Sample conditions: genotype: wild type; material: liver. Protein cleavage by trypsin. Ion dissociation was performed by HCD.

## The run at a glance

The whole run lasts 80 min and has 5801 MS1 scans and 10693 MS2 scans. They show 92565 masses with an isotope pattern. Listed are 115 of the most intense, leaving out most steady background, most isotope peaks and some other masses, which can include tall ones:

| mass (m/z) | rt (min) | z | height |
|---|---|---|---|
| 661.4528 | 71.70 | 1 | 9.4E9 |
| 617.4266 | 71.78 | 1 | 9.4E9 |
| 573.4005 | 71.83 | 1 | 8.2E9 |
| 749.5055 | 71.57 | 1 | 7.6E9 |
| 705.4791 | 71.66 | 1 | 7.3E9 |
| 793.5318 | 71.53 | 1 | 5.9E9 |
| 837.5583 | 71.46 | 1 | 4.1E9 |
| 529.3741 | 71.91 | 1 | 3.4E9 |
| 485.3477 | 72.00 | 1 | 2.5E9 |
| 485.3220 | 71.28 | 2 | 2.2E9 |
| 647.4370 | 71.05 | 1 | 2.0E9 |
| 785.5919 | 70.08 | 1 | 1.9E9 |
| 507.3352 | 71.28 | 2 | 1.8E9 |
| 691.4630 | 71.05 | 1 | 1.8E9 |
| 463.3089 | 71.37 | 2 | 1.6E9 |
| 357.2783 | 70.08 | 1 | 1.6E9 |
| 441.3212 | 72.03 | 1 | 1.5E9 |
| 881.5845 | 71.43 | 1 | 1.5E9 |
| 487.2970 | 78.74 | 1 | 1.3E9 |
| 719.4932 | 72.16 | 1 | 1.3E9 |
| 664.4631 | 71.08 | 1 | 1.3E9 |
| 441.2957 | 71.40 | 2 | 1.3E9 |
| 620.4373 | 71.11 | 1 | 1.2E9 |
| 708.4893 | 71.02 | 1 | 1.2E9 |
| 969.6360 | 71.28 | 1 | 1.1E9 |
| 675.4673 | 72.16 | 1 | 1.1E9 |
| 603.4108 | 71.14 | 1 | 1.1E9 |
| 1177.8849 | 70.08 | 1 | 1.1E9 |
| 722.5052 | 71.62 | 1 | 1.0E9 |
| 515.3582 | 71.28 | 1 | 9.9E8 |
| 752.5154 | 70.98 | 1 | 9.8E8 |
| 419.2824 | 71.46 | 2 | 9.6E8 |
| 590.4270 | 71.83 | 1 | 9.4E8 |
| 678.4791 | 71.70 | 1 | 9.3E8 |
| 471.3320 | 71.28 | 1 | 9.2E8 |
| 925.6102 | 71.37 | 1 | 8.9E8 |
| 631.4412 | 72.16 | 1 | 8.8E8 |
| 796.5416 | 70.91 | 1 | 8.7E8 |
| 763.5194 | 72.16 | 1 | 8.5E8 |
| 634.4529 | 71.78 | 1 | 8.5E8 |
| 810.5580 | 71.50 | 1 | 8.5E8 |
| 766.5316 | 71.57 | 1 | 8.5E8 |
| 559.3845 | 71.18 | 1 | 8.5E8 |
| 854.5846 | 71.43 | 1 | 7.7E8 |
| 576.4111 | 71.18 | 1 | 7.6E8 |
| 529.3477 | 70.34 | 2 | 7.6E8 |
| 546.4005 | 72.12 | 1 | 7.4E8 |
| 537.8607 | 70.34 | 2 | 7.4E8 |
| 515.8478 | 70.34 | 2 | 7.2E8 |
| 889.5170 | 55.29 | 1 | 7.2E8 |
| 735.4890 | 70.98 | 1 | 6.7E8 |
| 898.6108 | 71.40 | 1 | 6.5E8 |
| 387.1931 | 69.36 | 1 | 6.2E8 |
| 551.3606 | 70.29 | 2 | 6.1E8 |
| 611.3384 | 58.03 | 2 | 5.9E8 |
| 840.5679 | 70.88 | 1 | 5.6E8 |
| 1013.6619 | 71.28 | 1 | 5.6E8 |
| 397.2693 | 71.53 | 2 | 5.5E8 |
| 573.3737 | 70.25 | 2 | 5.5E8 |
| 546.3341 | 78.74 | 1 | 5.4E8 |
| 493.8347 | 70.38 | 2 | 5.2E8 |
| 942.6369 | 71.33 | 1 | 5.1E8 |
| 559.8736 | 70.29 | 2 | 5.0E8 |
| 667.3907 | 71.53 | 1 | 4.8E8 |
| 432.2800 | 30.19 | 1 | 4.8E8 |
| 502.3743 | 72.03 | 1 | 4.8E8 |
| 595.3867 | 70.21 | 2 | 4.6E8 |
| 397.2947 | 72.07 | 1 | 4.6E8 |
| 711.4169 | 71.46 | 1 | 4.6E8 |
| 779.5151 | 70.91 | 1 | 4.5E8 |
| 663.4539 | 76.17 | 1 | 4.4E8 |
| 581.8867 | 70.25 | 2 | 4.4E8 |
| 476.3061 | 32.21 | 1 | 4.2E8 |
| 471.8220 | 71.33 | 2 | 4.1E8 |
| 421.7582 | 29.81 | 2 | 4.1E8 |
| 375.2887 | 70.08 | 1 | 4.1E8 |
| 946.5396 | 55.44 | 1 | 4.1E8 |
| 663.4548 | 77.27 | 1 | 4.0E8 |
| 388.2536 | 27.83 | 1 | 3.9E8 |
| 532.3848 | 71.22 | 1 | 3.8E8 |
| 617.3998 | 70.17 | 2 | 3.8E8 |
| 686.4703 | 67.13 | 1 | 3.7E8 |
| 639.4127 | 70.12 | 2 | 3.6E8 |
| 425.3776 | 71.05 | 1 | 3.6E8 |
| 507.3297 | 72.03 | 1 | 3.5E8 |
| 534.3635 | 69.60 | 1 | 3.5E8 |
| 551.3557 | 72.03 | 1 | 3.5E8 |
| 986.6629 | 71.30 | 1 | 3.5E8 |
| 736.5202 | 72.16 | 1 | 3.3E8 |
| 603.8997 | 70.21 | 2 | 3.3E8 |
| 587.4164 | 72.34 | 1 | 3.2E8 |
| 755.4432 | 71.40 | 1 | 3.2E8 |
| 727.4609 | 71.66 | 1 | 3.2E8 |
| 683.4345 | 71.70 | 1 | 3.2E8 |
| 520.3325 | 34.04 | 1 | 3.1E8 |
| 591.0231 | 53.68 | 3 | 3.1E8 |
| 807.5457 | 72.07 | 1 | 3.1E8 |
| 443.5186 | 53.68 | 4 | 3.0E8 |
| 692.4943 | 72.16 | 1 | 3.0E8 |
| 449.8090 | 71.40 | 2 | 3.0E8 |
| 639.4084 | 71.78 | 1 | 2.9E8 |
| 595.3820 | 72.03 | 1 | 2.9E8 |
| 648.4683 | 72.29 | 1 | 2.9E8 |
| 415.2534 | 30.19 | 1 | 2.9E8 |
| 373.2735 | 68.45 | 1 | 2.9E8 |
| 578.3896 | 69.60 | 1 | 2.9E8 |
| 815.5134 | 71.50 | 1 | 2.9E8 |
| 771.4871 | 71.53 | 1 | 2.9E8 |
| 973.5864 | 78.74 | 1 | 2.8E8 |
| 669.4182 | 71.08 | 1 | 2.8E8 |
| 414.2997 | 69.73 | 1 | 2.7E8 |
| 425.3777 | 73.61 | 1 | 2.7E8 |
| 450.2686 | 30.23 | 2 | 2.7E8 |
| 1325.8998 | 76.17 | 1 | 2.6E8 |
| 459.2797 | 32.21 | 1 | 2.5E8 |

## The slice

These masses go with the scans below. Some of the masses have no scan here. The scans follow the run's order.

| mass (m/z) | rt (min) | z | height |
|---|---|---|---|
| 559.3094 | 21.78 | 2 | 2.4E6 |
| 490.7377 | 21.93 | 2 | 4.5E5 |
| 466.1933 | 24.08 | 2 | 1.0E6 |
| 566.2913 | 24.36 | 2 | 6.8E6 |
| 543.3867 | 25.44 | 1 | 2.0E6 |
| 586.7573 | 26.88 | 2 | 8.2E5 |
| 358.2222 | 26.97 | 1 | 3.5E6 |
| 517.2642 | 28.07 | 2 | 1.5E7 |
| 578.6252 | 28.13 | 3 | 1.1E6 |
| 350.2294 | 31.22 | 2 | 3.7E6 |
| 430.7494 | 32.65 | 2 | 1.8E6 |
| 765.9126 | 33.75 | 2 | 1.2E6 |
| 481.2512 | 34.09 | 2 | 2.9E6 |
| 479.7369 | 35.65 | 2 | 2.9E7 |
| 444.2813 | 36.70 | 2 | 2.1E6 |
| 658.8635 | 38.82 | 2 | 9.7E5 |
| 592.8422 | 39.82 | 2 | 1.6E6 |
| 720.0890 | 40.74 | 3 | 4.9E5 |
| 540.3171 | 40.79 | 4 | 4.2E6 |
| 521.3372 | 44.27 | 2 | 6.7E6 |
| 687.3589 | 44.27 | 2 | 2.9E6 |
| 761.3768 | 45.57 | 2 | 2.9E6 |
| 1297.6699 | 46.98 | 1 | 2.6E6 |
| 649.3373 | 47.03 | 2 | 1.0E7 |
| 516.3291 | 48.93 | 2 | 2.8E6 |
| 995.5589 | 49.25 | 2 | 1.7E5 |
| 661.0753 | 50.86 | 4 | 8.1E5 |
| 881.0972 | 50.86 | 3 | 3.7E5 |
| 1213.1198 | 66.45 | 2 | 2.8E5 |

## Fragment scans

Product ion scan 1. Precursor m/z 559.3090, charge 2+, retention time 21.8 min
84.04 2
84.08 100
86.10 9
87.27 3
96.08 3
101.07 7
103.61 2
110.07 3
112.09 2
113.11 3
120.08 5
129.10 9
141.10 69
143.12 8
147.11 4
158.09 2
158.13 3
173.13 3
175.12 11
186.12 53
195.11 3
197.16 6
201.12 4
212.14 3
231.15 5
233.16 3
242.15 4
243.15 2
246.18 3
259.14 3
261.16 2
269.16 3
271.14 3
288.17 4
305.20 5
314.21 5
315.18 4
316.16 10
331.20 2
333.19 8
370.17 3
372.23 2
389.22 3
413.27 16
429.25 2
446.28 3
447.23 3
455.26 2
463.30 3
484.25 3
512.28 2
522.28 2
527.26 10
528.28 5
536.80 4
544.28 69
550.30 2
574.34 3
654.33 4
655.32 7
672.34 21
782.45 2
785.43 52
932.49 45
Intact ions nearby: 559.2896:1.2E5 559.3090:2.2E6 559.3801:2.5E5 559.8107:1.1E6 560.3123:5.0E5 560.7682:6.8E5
Peak identities:
175.12,y1
447.23,y4
544.28,y5
672.34,y6
785.43,y7
932.49,y8
186.12,b1
333.19,b2
446.28,b3
574.34,b4
158.09,y1-NH3
527.26,y5-NH3
654.33,y6-H2O
655.32,y6-NH3
315.18,b2-H2O
316.16,b2-NH3
429.25,b3-NH3
158.13,a1
305.20,a2
550.30,precursor-H2O++
233.16,internal FL-CO
242.15,internal LQ
261.16,internal FL
370.17,internal QPGS
389.22,internal FLQ
84.04,immonium Q-NH3
84.08,immonium K-NH3
86.10,immonium L/I
101.07,immonium Q
112.09,immonium R-NH3
120.08,immonium F
Top candidate: [Carbamidomethyl]-KFLQPGSQR
Chance of being right: 0.80
Other contenders: K[Carbamidomethyl]FLQPGSQR, 0.10
The doubt is over which residue is modified.

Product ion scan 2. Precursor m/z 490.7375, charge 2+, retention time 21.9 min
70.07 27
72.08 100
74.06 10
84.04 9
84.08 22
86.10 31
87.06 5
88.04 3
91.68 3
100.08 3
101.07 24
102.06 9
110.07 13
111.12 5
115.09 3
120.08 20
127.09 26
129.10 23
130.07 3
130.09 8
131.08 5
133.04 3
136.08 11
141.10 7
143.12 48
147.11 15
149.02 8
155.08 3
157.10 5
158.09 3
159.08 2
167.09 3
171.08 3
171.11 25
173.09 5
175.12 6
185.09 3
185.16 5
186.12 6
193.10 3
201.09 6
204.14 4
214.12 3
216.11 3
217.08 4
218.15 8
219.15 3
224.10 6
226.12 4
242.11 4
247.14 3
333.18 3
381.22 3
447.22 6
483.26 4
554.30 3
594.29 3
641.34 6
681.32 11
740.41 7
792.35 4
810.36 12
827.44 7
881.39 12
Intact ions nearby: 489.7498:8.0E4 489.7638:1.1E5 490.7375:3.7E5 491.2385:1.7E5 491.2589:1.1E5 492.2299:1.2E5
Peak identities:
147.11,y1
218.15,y2
333.18,y3
447.22,y4
594.29,y5
681.32,y6
810.36,y7
881.39,y8
171.11,b2
129.10,y1-H2O
130.09,y1-NH3
792.35,y7-H2O
143.12,a2
173.09,internal AE-CO
201.09,internal AE
217.08,internal ES
72.08,immonium V
84.04,immonium E-H2O
84.08,immonium K-NH3
87.06,immonium N
88.04,immonium D
102.06,immonium E
120.08,immonium F
Top candidate: VAESFNDAK
Chance of being right: 0.99
Other contenders: -

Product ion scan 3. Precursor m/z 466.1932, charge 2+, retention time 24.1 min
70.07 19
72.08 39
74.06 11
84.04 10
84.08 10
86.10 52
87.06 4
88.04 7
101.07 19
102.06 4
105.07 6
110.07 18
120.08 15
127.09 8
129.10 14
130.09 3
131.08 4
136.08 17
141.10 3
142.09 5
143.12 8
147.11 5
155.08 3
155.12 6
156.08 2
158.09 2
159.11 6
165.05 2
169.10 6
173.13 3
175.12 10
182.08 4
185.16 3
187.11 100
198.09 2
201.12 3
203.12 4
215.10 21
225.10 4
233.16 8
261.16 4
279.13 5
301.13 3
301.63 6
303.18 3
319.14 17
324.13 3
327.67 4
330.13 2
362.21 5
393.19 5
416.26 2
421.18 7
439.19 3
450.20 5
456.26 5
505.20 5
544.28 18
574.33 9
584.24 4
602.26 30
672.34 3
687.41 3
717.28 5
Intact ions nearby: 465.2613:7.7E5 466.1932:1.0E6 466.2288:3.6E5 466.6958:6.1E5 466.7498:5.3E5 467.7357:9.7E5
Peak identities:
182.08,y1
319.14,y2
505.20,y4
602.26,y5
301.63,y5++
717.28,y6
215.10,b2
330.13,b3
584.24,y5-H2O
88.04,a1
187.11,a2
127.09,internal PG-CO
155.08,internal PG
324.13,internal GEH
421.18,internal PGEH
70.07,immonium P
72.08,immonium V
84.04,immonium E-H2O
102.06,immonium E
110.07,immonium H
136.08,immonium Y
Top candidate: DVDPGEHY
Chance of being right: 0.98
Other contenders: -

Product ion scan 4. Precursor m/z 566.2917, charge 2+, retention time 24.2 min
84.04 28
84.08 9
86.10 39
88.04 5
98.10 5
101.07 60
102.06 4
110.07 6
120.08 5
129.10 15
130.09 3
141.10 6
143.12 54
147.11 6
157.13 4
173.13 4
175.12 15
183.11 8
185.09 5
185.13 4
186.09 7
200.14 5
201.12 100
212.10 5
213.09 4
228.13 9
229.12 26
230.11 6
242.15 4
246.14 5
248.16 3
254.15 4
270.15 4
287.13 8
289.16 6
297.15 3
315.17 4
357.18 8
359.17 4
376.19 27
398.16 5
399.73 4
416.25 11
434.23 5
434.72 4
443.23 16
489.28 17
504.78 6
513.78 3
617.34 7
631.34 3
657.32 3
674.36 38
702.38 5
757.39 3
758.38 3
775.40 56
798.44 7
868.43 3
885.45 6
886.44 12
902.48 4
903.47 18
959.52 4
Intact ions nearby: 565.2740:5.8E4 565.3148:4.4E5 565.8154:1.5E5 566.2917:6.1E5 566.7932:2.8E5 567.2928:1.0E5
Peak identities:
175.12,y1
289.16,y2
376.19,y3
489.28,y4
617.34,y5
674.36,y6
775.40,y7
903.47,y8
229.12,b2
357.18,b3
359.17,y3-NH3
757.39,y7-H2O
758.38,y7-NH3
885.45,y8-H2O
886.44,y8-NH3
443.23,y8-H2O++
88.04,a1
201.12,a2
186.09,internal GQ
212.10,internal QT-H2O
230.11,internal QT
242.15,internal LQ
287.13,internal QTG
297.15,internal ISN-H2O
315.17,internal ISN
84.04,immonium Q-NH3
86.10,immonium L/I
101.07,immonium Q
Top candidate: DLQTGQISNR
Chance of being right: 0.99
Other contenders: -

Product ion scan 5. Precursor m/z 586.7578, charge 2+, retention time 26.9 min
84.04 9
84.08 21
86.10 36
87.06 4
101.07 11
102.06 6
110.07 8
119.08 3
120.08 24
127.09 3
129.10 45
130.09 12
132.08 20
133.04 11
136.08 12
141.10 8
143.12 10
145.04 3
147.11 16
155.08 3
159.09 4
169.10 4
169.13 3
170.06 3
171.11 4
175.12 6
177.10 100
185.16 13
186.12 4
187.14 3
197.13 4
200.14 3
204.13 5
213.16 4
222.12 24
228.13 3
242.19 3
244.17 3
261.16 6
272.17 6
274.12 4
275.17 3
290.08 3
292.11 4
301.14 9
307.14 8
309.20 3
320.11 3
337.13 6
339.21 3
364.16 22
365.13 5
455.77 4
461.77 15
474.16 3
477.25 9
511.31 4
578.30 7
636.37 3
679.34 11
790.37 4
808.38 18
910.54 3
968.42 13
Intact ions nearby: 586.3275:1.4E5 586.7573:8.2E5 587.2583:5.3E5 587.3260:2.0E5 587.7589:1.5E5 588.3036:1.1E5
Peak identities:
147.11,y1
307.14,y2
364.16,y3
477.25,y4
578.30,y5
679.34,y6
808.38,y7
968.42,y8
365.13,b2
129.10,y1-H2O
130.09,y1-NH3
790.37,y7-H2O
177.10,a1
337.13,a2
143.12,internal IG-CO
171.11,internal IG
290.08,internal C[Carbamidomethyl]E
84.04,immonium E-H2O
84.08,immonium K-NH3
86.10,immonium L/I
102.06,immonium E
120.08,immonium F
133.04,immonium C(cam)
Top candidate: [Carbamidomethyl]-FC[Carbamidomethyl]ETTIGC[Carbamidomethyl]K
Chance of being right: 0.90
Other contenders: -

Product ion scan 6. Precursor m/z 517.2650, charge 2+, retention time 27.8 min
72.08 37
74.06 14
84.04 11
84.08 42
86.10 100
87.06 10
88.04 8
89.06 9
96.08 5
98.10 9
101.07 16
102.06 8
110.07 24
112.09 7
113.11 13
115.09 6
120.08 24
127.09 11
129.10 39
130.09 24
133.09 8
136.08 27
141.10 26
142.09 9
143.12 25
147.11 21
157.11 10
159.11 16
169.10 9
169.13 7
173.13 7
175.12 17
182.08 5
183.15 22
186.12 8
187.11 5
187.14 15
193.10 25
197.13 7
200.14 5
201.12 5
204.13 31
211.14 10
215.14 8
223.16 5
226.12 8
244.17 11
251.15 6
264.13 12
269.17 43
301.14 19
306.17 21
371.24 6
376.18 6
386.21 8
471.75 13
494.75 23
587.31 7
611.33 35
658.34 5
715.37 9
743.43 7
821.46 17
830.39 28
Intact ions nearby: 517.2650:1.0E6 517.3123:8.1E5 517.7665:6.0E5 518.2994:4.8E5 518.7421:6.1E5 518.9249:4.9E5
Peak identities:
147.11,y1
376.18,y3
587.31,b4
658.34,b5
715.37,b6
129.10,y1-H2O
130.09,y1-NH3
84.08,immonium K-NH3
112.09,immonium R-NH3
120.08,immonium F
Top candidate: RPWFAGD[Carbamidomethyl]K
Chance of being right: 0.30
Other contenders: RPWFAGDK[Carbamidomethyl], 0.10
The doubt is over which residue is modified.

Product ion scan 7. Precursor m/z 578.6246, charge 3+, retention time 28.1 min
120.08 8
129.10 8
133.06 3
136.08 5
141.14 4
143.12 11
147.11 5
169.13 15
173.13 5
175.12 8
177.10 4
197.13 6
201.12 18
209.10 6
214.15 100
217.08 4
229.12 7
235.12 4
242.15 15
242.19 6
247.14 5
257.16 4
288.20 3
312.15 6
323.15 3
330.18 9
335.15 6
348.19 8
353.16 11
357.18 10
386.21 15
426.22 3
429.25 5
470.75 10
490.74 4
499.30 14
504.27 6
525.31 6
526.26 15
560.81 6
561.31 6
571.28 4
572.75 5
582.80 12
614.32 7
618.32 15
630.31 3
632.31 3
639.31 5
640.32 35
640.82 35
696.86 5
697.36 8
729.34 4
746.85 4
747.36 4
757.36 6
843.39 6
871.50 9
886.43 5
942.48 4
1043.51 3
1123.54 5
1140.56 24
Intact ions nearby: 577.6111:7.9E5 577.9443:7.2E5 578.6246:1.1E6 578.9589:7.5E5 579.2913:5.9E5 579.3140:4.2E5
Peak identities:
175.12,y1
386.21,y3
499.30,y4
614.32,y5
729.34,y6
843.39,y7
1043.51,y9
1140.56,y10
639.31,y11++
746.85,y13++
242.15,b2
1123.54,y10-NH3
630.31,y11-H2O++
214.15,a2
335.15,internal SQH-H2O
353.16,internal SQH
747.36,y13++ iso1
Top candidate: [Carbamidomethyl]-ALSQHPTVNDDLPNR
Chance of being right: 0.70
Other contenders: -

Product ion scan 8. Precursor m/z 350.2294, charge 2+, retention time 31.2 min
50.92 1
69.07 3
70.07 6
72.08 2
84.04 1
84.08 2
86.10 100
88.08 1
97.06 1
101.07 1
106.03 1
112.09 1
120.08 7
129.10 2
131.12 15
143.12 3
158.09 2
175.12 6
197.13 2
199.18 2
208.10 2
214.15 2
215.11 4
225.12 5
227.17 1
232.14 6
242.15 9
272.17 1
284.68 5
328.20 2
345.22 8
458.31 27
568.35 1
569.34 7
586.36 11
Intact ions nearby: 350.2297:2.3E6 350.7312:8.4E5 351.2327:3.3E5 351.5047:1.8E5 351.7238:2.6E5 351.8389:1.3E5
Peak identities:
175.12,y1
232.14,y2
345.22,y3
458.31,y4
586.36,y6
242.15,b3
158.09,y1-NH3
215.11,y2-NH3
328.20,y3-NH3
569.34,y6-NH3
143.12,a2
214.15,a3
199.18,internal LL-CO
227.17,internal LL
86.10,immonium L/I
112.09,immonium R-NH3
Top candidate: LGALLGR
Chance of being right: 0.85
Other contenders: LAGLIGR, 0.10
The evidence is split between these peptides.

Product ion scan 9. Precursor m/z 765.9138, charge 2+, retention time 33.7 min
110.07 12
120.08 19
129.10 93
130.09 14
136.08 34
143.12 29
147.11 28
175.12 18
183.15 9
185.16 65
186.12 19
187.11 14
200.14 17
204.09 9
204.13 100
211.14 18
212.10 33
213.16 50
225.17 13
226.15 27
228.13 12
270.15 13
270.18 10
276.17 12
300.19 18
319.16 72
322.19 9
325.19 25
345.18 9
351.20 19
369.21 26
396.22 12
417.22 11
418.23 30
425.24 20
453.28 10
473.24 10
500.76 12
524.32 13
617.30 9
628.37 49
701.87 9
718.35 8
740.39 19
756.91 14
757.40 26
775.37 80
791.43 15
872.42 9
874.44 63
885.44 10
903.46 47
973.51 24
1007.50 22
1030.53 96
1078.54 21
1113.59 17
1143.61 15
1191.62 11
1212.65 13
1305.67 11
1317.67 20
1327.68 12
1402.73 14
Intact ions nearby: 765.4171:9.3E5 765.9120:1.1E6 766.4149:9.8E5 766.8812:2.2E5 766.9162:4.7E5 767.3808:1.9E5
Peak identities:
147.11,y1
204.13,y2
319.16,y3
418.23,y4
628.37,y6
791.43,y7
396.22,y7++
1007.50,y9
1078.54,y10
1191.62,y11
1305.67,y12
1402.73,y13
701.87,y13++
226.15,b2
453.28,b4
524.32,b5
740.39,b7
903.46,b8
500.76,b9++
1113.59,b10
1212.65,b11
1327.68,b12
129.10,y1-H2O
130.09,y1-NH3
186.12,y2-H2O
187.11,y2-NH3
322.19,b3-H2O
885.44,b8-H2O
756.91,precursor-H2O++
757.40,precursor-NH3++
183.15,internal PL-CO
185.16,internal LV-CO
200.14,internal NL-CO
211.14,internal PL
212.10,internal PN
213.16,internal LV
228.13,internal NL
325.19,internal PNL
425.24,internal PLVD
136.08,immonium Y
Top candidate: KPNLASEYPLVDGK
Chance of being right: 0.99
Other contenders: -

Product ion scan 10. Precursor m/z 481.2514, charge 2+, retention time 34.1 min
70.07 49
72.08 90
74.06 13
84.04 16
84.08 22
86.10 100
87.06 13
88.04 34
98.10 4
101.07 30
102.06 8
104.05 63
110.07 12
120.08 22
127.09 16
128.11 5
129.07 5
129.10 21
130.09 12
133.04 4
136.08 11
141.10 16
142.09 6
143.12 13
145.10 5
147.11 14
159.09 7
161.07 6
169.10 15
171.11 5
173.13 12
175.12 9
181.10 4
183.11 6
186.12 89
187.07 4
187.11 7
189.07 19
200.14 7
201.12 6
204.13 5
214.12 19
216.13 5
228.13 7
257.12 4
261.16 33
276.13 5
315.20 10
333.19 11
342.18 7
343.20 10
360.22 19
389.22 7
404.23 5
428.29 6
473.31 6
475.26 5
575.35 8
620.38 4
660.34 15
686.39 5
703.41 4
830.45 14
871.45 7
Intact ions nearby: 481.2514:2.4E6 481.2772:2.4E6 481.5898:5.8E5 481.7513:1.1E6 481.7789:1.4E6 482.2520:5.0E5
Peak identities:
147.11,y1
333.19,y2
404.23,y3
475.26,y4
660.34,y6
830.45,y8
189.07,b2
129.10,y1-H2O
130.09,y1-NH3
161.07,a2
228.13,internal GLG
257.12,internal GQA
84.04,immonium Q-NH3
84.08,immonium K-NH3
86.10,immonium L/I
101.07,immonium Q
104.05,immonium M
159.09,immonium W
Top candidate: MGLGQAAWK
Chance of being right: 0.95
Other contenders: -

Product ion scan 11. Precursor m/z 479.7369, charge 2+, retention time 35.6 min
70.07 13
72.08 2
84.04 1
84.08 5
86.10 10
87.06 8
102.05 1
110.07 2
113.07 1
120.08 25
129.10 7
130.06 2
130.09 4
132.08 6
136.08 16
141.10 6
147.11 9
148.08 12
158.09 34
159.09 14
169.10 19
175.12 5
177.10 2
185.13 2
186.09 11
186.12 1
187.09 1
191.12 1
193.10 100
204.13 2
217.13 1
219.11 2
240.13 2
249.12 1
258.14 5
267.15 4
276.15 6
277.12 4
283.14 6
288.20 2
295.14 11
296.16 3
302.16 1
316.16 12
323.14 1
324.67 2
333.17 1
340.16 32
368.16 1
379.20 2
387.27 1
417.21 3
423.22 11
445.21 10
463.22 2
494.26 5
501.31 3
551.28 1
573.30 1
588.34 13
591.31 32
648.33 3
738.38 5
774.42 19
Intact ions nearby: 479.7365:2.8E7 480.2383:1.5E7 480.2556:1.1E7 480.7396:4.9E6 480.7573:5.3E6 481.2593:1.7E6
Peak identities: none made
Top candidate: no confident match

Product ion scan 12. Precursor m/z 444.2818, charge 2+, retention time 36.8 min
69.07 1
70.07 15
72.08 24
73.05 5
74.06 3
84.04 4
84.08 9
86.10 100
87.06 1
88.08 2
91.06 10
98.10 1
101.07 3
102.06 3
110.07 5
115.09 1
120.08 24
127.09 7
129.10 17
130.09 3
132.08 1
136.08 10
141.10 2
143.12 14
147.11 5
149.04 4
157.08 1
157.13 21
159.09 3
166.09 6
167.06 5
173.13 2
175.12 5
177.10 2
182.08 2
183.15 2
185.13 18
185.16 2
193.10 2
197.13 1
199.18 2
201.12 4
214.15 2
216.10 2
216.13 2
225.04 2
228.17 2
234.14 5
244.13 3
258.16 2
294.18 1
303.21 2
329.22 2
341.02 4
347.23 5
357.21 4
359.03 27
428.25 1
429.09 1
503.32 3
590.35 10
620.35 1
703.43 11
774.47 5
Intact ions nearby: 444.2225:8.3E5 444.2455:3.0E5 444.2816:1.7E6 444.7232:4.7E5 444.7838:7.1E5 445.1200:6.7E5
Peak identities:
147.11,y1
234.14,y2
347.23,y3
503.32,y5
590.35,y6
703.43,y7
774.47,y8
185.13,b2
129.10,y1-H2O
130.09,y1-NH3
216.13,y2-H2O
329.22,y3-H2O
157.13,a2
173.13,internal LS-CO
201.12,internal LS
244.13,internal SGV
357.21,internal LSGV
72.08,immonium V
84.08,immonium K-NH3
86.10,immonium L/I
Top candidate: LALSGVLSK
Chance of being right: 0.99
Other contenders: -

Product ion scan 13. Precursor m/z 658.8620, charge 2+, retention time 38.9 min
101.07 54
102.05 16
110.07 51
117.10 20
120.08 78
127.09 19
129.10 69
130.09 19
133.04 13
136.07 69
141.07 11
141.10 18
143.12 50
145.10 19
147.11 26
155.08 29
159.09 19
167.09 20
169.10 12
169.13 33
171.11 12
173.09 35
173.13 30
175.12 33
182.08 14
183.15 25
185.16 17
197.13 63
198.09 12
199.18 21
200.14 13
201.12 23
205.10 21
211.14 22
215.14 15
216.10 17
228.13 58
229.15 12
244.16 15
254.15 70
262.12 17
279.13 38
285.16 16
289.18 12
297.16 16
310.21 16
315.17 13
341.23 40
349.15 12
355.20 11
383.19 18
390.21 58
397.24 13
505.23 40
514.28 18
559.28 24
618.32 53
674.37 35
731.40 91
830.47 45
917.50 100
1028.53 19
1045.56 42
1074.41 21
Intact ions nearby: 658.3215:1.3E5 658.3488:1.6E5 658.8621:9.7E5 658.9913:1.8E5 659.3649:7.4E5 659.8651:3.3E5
Peak identities:
175.12,y1
390.21,y4
505.23,y5
618.32,y6
731.40,y7
830.47,y8
917.50,y9
1045.56,y10
173.09,b2
1028.53,y10-NH3
514.28,y10-H2O++
155.08,b2-H2O
254.15,b3-H2O
383.19,b4-NH3
145.10,a2
244.16,a3
198.09,internal SAG-H2O
216.10,internal SAG
297.16,internal VQS-H2O
315.17,internal VQS
101.07,immonium Q
Top candidate: ATVQSVLLDSAGR
Chance of being right: 0.99
Other contenders: -

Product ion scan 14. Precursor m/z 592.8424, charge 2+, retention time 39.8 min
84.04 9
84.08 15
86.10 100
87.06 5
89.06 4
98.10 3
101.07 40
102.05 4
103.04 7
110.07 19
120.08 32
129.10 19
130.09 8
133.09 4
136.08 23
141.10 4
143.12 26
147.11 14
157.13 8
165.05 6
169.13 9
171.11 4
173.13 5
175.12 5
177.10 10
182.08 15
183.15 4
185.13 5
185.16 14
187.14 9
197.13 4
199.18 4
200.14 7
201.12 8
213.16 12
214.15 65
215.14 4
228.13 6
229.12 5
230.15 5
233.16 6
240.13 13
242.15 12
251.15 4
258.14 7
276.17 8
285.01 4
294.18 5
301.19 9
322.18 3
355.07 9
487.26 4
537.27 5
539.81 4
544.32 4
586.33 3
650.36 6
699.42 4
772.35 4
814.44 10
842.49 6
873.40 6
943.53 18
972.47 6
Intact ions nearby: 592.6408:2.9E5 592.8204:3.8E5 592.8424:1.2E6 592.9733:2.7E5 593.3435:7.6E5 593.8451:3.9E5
Peak identities:
147.11,y1
294.18,y2
544.32,y4
842.49,y8
943.53,y9
242.15,b2
129.10,y1-H2O
130.09,y1-NH3
276.17,y2-H2O
101.07,a1
214.15,a2
143.12,internal GI-CO
157.13,internal IA-CO
171.11,internal GI
185.13,internal IA
187.14,internal LT-CO
197.13,internal LT-H2O
215.14,internal LT
228.13,internal GGI
251.15,internal HL
322.18,internal IAH
84.08,immonium K-NH3
86.10,immonium L/I
110.07,immonium H
120.08,immonium F
Top candidate: [Carbamidomethyl]-ALTGGIAHLFK
Chance of being right: 0.60
Other contenders: -

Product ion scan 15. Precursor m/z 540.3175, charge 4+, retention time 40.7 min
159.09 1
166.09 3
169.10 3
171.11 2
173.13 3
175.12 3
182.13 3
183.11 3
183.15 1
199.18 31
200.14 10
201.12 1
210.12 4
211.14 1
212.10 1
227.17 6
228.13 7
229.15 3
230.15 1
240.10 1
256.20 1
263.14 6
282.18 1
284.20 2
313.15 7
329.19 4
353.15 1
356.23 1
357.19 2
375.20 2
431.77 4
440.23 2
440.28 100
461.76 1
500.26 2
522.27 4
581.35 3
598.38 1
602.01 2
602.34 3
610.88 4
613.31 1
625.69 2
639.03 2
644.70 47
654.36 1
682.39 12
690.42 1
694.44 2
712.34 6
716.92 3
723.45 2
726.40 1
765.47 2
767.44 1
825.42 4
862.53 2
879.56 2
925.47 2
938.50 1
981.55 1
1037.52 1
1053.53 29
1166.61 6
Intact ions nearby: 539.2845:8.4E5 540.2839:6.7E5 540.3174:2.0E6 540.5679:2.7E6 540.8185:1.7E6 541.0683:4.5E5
Peak identities:
175.12,y1
329.19,y3
598.38,y5
356.23,y6++
879.56,y8
440.28,y8++
610.88,y11++
716.92,y13++
602.01,y16+++
625.69,y17+++
644.70,y18+++
682.39,y19+++
227.17,b2
284.20,b3
938.50,b9
581.35,y5-NH3
694.44,y6-NH3
765.47,y7-NH3
862.53,y8-NH3
431.77,y8-NH3++
199.18,a2
256.20,a3
169.10,internal PA
171.11,internal IG
282.18,internal PAI
602.34,y16+++ iso1
Top candidate: IIGATNRPDIIDPAILRPGR
Chance of being right: 0.99
Other contenders: -

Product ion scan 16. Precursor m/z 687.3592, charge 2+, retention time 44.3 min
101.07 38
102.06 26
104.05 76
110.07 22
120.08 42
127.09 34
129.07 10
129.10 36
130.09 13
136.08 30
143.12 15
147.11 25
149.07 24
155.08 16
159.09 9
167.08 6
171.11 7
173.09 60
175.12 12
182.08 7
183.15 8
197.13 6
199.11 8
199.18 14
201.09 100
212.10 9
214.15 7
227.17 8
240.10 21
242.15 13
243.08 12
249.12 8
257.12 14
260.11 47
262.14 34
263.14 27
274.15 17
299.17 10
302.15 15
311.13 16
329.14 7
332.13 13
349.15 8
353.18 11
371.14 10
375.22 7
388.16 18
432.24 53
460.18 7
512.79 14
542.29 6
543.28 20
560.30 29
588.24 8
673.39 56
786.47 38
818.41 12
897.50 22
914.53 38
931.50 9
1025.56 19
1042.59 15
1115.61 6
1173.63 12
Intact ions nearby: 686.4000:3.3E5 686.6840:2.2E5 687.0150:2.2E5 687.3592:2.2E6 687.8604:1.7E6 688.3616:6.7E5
Peak identities:
147.11,y1
262.14,y2
375.22,y3
432.24,y4
560.30,y5
673.39,y6
786.47,y7
914.53,y8
1042.59,y9
1173.63,y10
201.09,b2
332.13,b3
460.18,b4
588.24,b5
129.10,y1-H2O
130.09,y1-NH3
542.29,y5-H2O
543.28,y5-NH3
897.50,y8-NH3
1025.56,y9-NH3
512.79,y9-H2O++
173.09,a2
143.12,internal GL-CO
171.11,internal GL
199.18,internal IL-CO
214.15,internal QI-CO
227.17,internal IL
242.15,internal QI
257.12,internal QQ
260.11,internal MQ
299.17,internal LQG
388.16,internal MQQ
101.07,immonium Q
102.06,immonium E
104.05,immonium M
Top candidate: AEMQQILQGLDK
Chance of being right: 0.99
Other contenders: -

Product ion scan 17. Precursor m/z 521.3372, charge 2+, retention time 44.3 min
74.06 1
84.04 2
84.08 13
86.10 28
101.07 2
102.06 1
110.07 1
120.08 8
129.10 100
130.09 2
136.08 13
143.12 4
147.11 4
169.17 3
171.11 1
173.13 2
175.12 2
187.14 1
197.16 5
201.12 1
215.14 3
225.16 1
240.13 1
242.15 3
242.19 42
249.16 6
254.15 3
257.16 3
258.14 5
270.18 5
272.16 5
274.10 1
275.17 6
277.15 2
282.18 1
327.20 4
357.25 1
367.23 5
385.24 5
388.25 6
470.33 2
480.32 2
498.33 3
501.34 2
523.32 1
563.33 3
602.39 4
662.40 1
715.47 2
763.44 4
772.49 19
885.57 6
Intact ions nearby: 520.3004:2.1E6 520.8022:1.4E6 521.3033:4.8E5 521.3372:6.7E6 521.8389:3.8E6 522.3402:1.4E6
Peak identities:
147.11,y1
275.17,y2
388.25,y3
501.34,y4
602.39,y5
715.47,y6
772.49,y7
885.57,y8
270.18,b2
327.20,b3
130.09,y1-NH3
257.16,y2-H2O
258.14,y2-NH3
523.32,b5-H2O
129.10,a1
242.19,a2
143.12,internal LG-CO
171.11,internal LG
187.14,internal LT-CO
215.14,internal LT
242.15,internal LQ
254.15,internal GLT-H2O
272.16,internal GLT
385.24,internal LGLT
74.06,immonium T
84.04,immonium Q-NH3
84.08,immonium K-NH3
86.10,immonium L/I
101.07,immonium Q
Top candidate: [Carbamidomethyl]-VLGLTLLQK
Chance of being right: 0.90
Other contenders: -

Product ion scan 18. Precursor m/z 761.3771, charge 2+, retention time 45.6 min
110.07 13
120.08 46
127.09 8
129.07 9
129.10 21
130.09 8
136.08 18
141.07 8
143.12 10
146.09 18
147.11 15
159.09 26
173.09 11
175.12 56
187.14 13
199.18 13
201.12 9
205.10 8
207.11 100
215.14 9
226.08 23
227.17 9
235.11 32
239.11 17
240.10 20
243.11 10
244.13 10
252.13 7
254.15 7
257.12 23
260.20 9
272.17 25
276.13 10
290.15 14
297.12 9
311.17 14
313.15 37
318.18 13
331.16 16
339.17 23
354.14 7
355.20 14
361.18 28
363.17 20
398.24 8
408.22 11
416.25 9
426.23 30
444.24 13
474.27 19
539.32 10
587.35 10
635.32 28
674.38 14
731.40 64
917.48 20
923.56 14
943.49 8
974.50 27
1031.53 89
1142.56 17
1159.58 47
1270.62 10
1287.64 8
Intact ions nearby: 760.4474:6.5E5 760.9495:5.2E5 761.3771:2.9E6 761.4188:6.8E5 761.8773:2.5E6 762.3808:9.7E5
Peak identities:
175.12,y1
290.15,y2
361.18,y3
474.27,y4
587.35,y5
674.38,y6
731.40,y7
917.48,y8
974.50,y9
1031.53,y10
1159.58,y11
1287.64,y12
235.11,b2
363.17,b3
1142.56,y11-NH3
1270.62,y12-NH3
635.32,y12-H2O++
207.11,a2
199.18,internal LL-CO
201.12,internal SL
227.17,internal LL
243.11,internal QGG
257.12,internal QQ
276.13,internal FQ
120.08,immonium F
159.09,immonium W
Top candidate: SFQQGGWGSLLADR
Chance of being right: 0.99
Other contenders: -

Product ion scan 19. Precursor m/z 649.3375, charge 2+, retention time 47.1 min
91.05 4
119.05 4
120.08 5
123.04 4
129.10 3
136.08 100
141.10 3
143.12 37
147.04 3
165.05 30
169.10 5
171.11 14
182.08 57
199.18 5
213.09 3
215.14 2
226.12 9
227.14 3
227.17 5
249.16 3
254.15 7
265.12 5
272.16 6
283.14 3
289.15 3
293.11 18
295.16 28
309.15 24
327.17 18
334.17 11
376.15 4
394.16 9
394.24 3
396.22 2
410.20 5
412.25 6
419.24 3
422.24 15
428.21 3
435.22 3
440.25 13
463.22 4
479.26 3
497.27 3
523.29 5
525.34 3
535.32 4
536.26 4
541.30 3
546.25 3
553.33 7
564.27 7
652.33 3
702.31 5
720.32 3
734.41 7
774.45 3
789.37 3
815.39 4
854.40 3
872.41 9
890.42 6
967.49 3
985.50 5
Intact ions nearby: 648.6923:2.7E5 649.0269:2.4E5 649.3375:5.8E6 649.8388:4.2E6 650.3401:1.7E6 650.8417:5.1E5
Peak identities:
182.08,y1
295.16,y2
734.41,y7
171.11,b2
334.17,b3
463.22,b4
564.27,b5
789.37,b8
890.42,b9
546.25,b5-H2O
872.41,b9-H2O
985.50,b10-H2O
143.12,a2
435.22,a4
141.10,internal PA-CO
169.10,internal PA
199.18,internal IL-CO
215.14,internal TI
226.12,internal PAG
227.17,internal IL
254.15,internal GTI-H2O
265.12,internal YE-CO
272.16,internal GTI
293.11,internal YE
327.17,internal TPAG
376.15,internal YET-H2O
394.16,internal YET
440.25,internal PAGTI
553.33,internal PAGTIL
136.08,immonium Y
Top candidate: GIYETPAGTILY
Chance of being right: 0.99
Other contenders: -

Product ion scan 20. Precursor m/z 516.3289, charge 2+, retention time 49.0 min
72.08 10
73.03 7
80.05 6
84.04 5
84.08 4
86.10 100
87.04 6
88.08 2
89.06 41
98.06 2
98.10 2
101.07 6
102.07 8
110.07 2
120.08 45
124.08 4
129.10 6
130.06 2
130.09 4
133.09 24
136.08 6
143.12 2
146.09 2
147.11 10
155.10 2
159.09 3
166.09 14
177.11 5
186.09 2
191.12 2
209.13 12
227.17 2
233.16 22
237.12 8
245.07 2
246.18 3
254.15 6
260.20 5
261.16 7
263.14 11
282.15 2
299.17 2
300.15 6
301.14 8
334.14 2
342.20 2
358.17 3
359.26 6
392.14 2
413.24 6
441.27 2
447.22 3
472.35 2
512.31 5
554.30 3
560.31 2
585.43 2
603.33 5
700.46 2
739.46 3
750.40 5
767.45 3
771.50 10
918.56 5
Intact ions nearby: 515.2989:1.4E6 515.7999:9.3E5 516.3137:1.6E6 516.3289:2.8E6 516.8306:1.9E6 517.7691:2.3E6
Peak identities:
147.11,y1
260.20,y2
359.26,y3
472.35,y4
585.43,y5
700.46,y6
771.50,y7
918.56,y8
261.16,b2
447.22,b4
560.31,b5
129.10,y1-H2O
130.09,y1-NH3
233.16,a2
227.17,internal LI
300.15,internal ADL
334.14,internal FAD
342.20,internal DLI
413.24,internal ADLI
441.27,internal DLIV
72.08,immonium V
84.08,immonium K-NH3
86.10,immonium L/I
120.08,immonium F
Top candidate: IFADLIVLK
Chance of being right: 0.99
Other contenders: -

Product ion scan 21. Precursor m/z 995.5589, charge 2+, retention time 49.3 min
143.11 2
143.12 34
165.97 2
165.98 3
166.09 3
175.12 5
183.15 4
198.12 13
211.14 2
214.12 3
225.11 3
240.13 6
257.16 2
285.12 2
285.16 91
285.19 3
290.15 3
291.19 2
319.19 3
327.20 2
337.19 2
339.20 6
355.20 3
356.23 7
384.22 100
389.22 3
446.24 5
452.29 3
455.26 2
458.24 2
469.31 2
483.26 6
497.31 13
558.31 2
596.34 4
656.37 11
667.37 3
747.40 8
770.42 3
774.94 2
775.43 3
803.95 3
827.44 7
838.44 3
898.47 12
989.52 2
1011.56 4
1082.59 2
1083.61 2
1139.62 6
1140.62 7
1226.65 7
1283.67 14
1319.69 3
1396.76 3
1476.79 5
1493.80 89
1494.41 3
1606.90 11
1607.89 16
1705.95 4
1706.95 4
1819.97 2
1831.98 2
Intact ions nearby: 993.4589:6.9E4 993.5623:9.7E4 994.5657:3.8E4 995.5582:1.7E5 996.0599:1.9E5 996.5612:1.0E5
Peak identities: none made
Top candidate: no reliable match

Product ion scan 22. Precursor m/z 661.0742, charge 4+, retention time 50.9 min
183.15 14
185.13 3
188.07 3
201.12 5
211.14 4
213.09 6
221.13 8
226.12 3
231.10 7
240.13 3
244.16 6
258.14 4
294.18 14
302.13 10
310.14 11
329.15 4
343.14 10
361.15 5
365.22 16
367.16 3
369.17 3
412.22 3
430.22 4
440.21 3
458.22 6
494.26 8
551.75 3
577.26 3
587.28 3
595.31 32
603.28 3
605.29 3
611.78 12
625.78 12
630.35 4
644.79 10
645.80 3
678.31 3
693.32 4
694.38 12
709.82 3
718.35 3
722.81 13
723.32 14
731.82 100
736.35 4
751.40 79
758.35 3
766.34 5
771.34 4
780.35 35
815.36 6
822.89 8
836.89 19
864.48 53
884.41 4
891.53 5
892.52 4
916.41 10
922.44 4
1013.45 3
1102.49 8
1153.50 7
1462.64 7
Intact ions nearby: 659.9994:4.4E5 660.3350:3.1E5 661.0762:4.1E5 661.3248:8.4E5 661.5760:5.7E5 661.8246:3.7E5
Peak identities:
294.18,y2
365.22,y3
494.26,y4
595.31,y5
694.38,y6
751.40,y7
864.48,y8
240.13,internal GVT-H2O
258.14,internal GVT
302.13,internal TEA
310.14,internal PPD
343.14,internal SSW-H2O
361.15,internal SSW
367.16,internal GPPD
Top candidate: ASSWWAHVEM[Oxidation]GPPDPILGVTEAFK
Chance of being right: 0.85
Other contenders: -

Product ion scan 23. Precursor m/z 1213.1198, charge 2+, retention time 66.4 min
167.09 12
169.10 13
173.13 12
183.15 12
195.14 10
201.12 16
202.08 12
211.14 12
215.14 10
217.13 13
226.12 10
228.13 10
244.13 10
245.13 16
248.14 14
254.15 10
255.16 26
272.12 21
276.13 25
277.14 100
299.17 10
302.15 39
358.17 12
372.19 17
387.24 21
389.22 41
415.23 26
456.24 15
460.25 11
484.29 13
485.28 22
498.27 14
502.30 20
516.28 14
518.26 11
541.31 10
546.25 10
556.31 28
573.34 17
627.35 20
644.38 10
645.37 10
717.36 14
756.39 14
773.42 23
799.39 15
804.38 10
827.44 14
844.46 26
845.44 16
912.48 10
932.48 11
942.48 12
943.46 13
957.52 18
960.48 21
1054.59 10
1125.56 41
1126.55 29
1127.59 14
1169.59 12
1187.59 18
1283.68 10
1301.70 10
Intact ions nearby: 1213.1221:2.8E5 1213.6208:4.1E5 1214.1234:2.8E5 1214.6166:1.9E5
Peak identities:
1125.56,y11
276.13,b2
389.22,b3
502.30,b4
573.34,b5
644.38,b6
773.42,b7
844.46,b8
957.52,b9
1187.59,b11
372.19,b3-NH3
484.29,b4-H2O
485.28,b4-NH3
556.31,b5-NH3
627.35,b6-NH3
756.39,b7-NH3
1169.59,b11-H2O
248.14,a2
226.12,internal SGV-H2O
244.13,internal SGV
272.12,internal AAE
302.15,internal PFG
358.17,internal NSGV
415.23,internal IPFG
516.28,internal PFGIT
Top candidate: QFLLAAEAIDDIPFGITSNSGVF
Chance of being right: 0.90
Other contenders: -

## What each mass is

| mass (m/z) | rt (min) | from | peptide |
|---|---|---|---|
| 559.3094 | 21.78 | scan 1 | [Carbamidomethyl]-KFLQPGSQR (site uncertain) |
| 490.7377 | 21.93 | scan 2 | VAESFNDAK |
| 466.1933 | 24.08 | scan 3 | DVDPGEHY |
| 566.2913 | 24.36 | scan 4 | DLQTGQISNR |
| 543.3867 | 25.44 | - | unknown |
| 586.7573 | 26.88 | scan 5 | [Carbamidomethyl]-FC[Carbamidomethyl]ETTIGC[Carbamidomethyl]K |
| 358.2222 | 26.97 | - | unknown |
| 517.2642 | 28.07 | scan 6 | RPWFAGD[Carbamidomethyl]K (only a guess) |
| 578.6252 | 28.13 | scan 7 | [Carbamidomethyl]-ALSQHPTVNDDLPNR (uncertain) |
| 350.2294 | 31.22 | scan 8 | LGALLGR |
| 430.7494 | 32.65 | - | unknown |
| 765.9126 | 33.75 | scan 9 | KPNLASEYPLVDGK |
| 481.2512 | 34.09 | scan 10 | MGLGQAAWK |
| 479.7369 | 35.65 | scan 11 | unknown |
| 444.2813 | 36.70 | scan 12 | LALSGVLSK |
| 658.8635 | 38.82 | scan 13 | ATVQSVLLDSAGR |
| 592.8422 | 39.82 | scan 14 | [Carbamidomethyl]-ALTGGIAHLFK (uncertain) |
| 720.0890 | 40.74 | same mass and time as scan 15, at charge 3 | IIGATNRPDIIDPAILRPGR |
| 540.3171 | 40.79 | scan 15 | IIGATNRPDIIDPAILRPGR |
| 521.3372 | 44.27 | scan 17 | [Carbamidomethyl]-VLGLTLLQK |
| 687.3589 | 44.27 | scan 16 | AEMQQILQGLDK |
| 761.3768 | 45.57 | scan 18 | SFQQGGWGSLLADR |
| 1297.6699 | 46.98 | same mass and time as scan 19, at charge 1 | GIYETPAGTILY |
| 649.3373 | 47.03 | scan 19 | GIYETPAGTILY |
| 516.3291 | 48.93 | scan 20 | IFADLIVLK |
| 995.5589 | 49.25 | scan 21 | unknown |
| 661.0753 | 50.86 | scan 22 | ASSWWAHVEM[Oxidation]GPPDPILGVTEAFK |
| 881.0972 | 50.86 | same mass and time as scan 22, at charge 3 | ASSWWAHVEM[Oxidation]GPPDPILGVTEAFK |
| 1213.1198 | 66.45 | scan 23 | QFLLAAEAIDDIPFGITSNSGVF |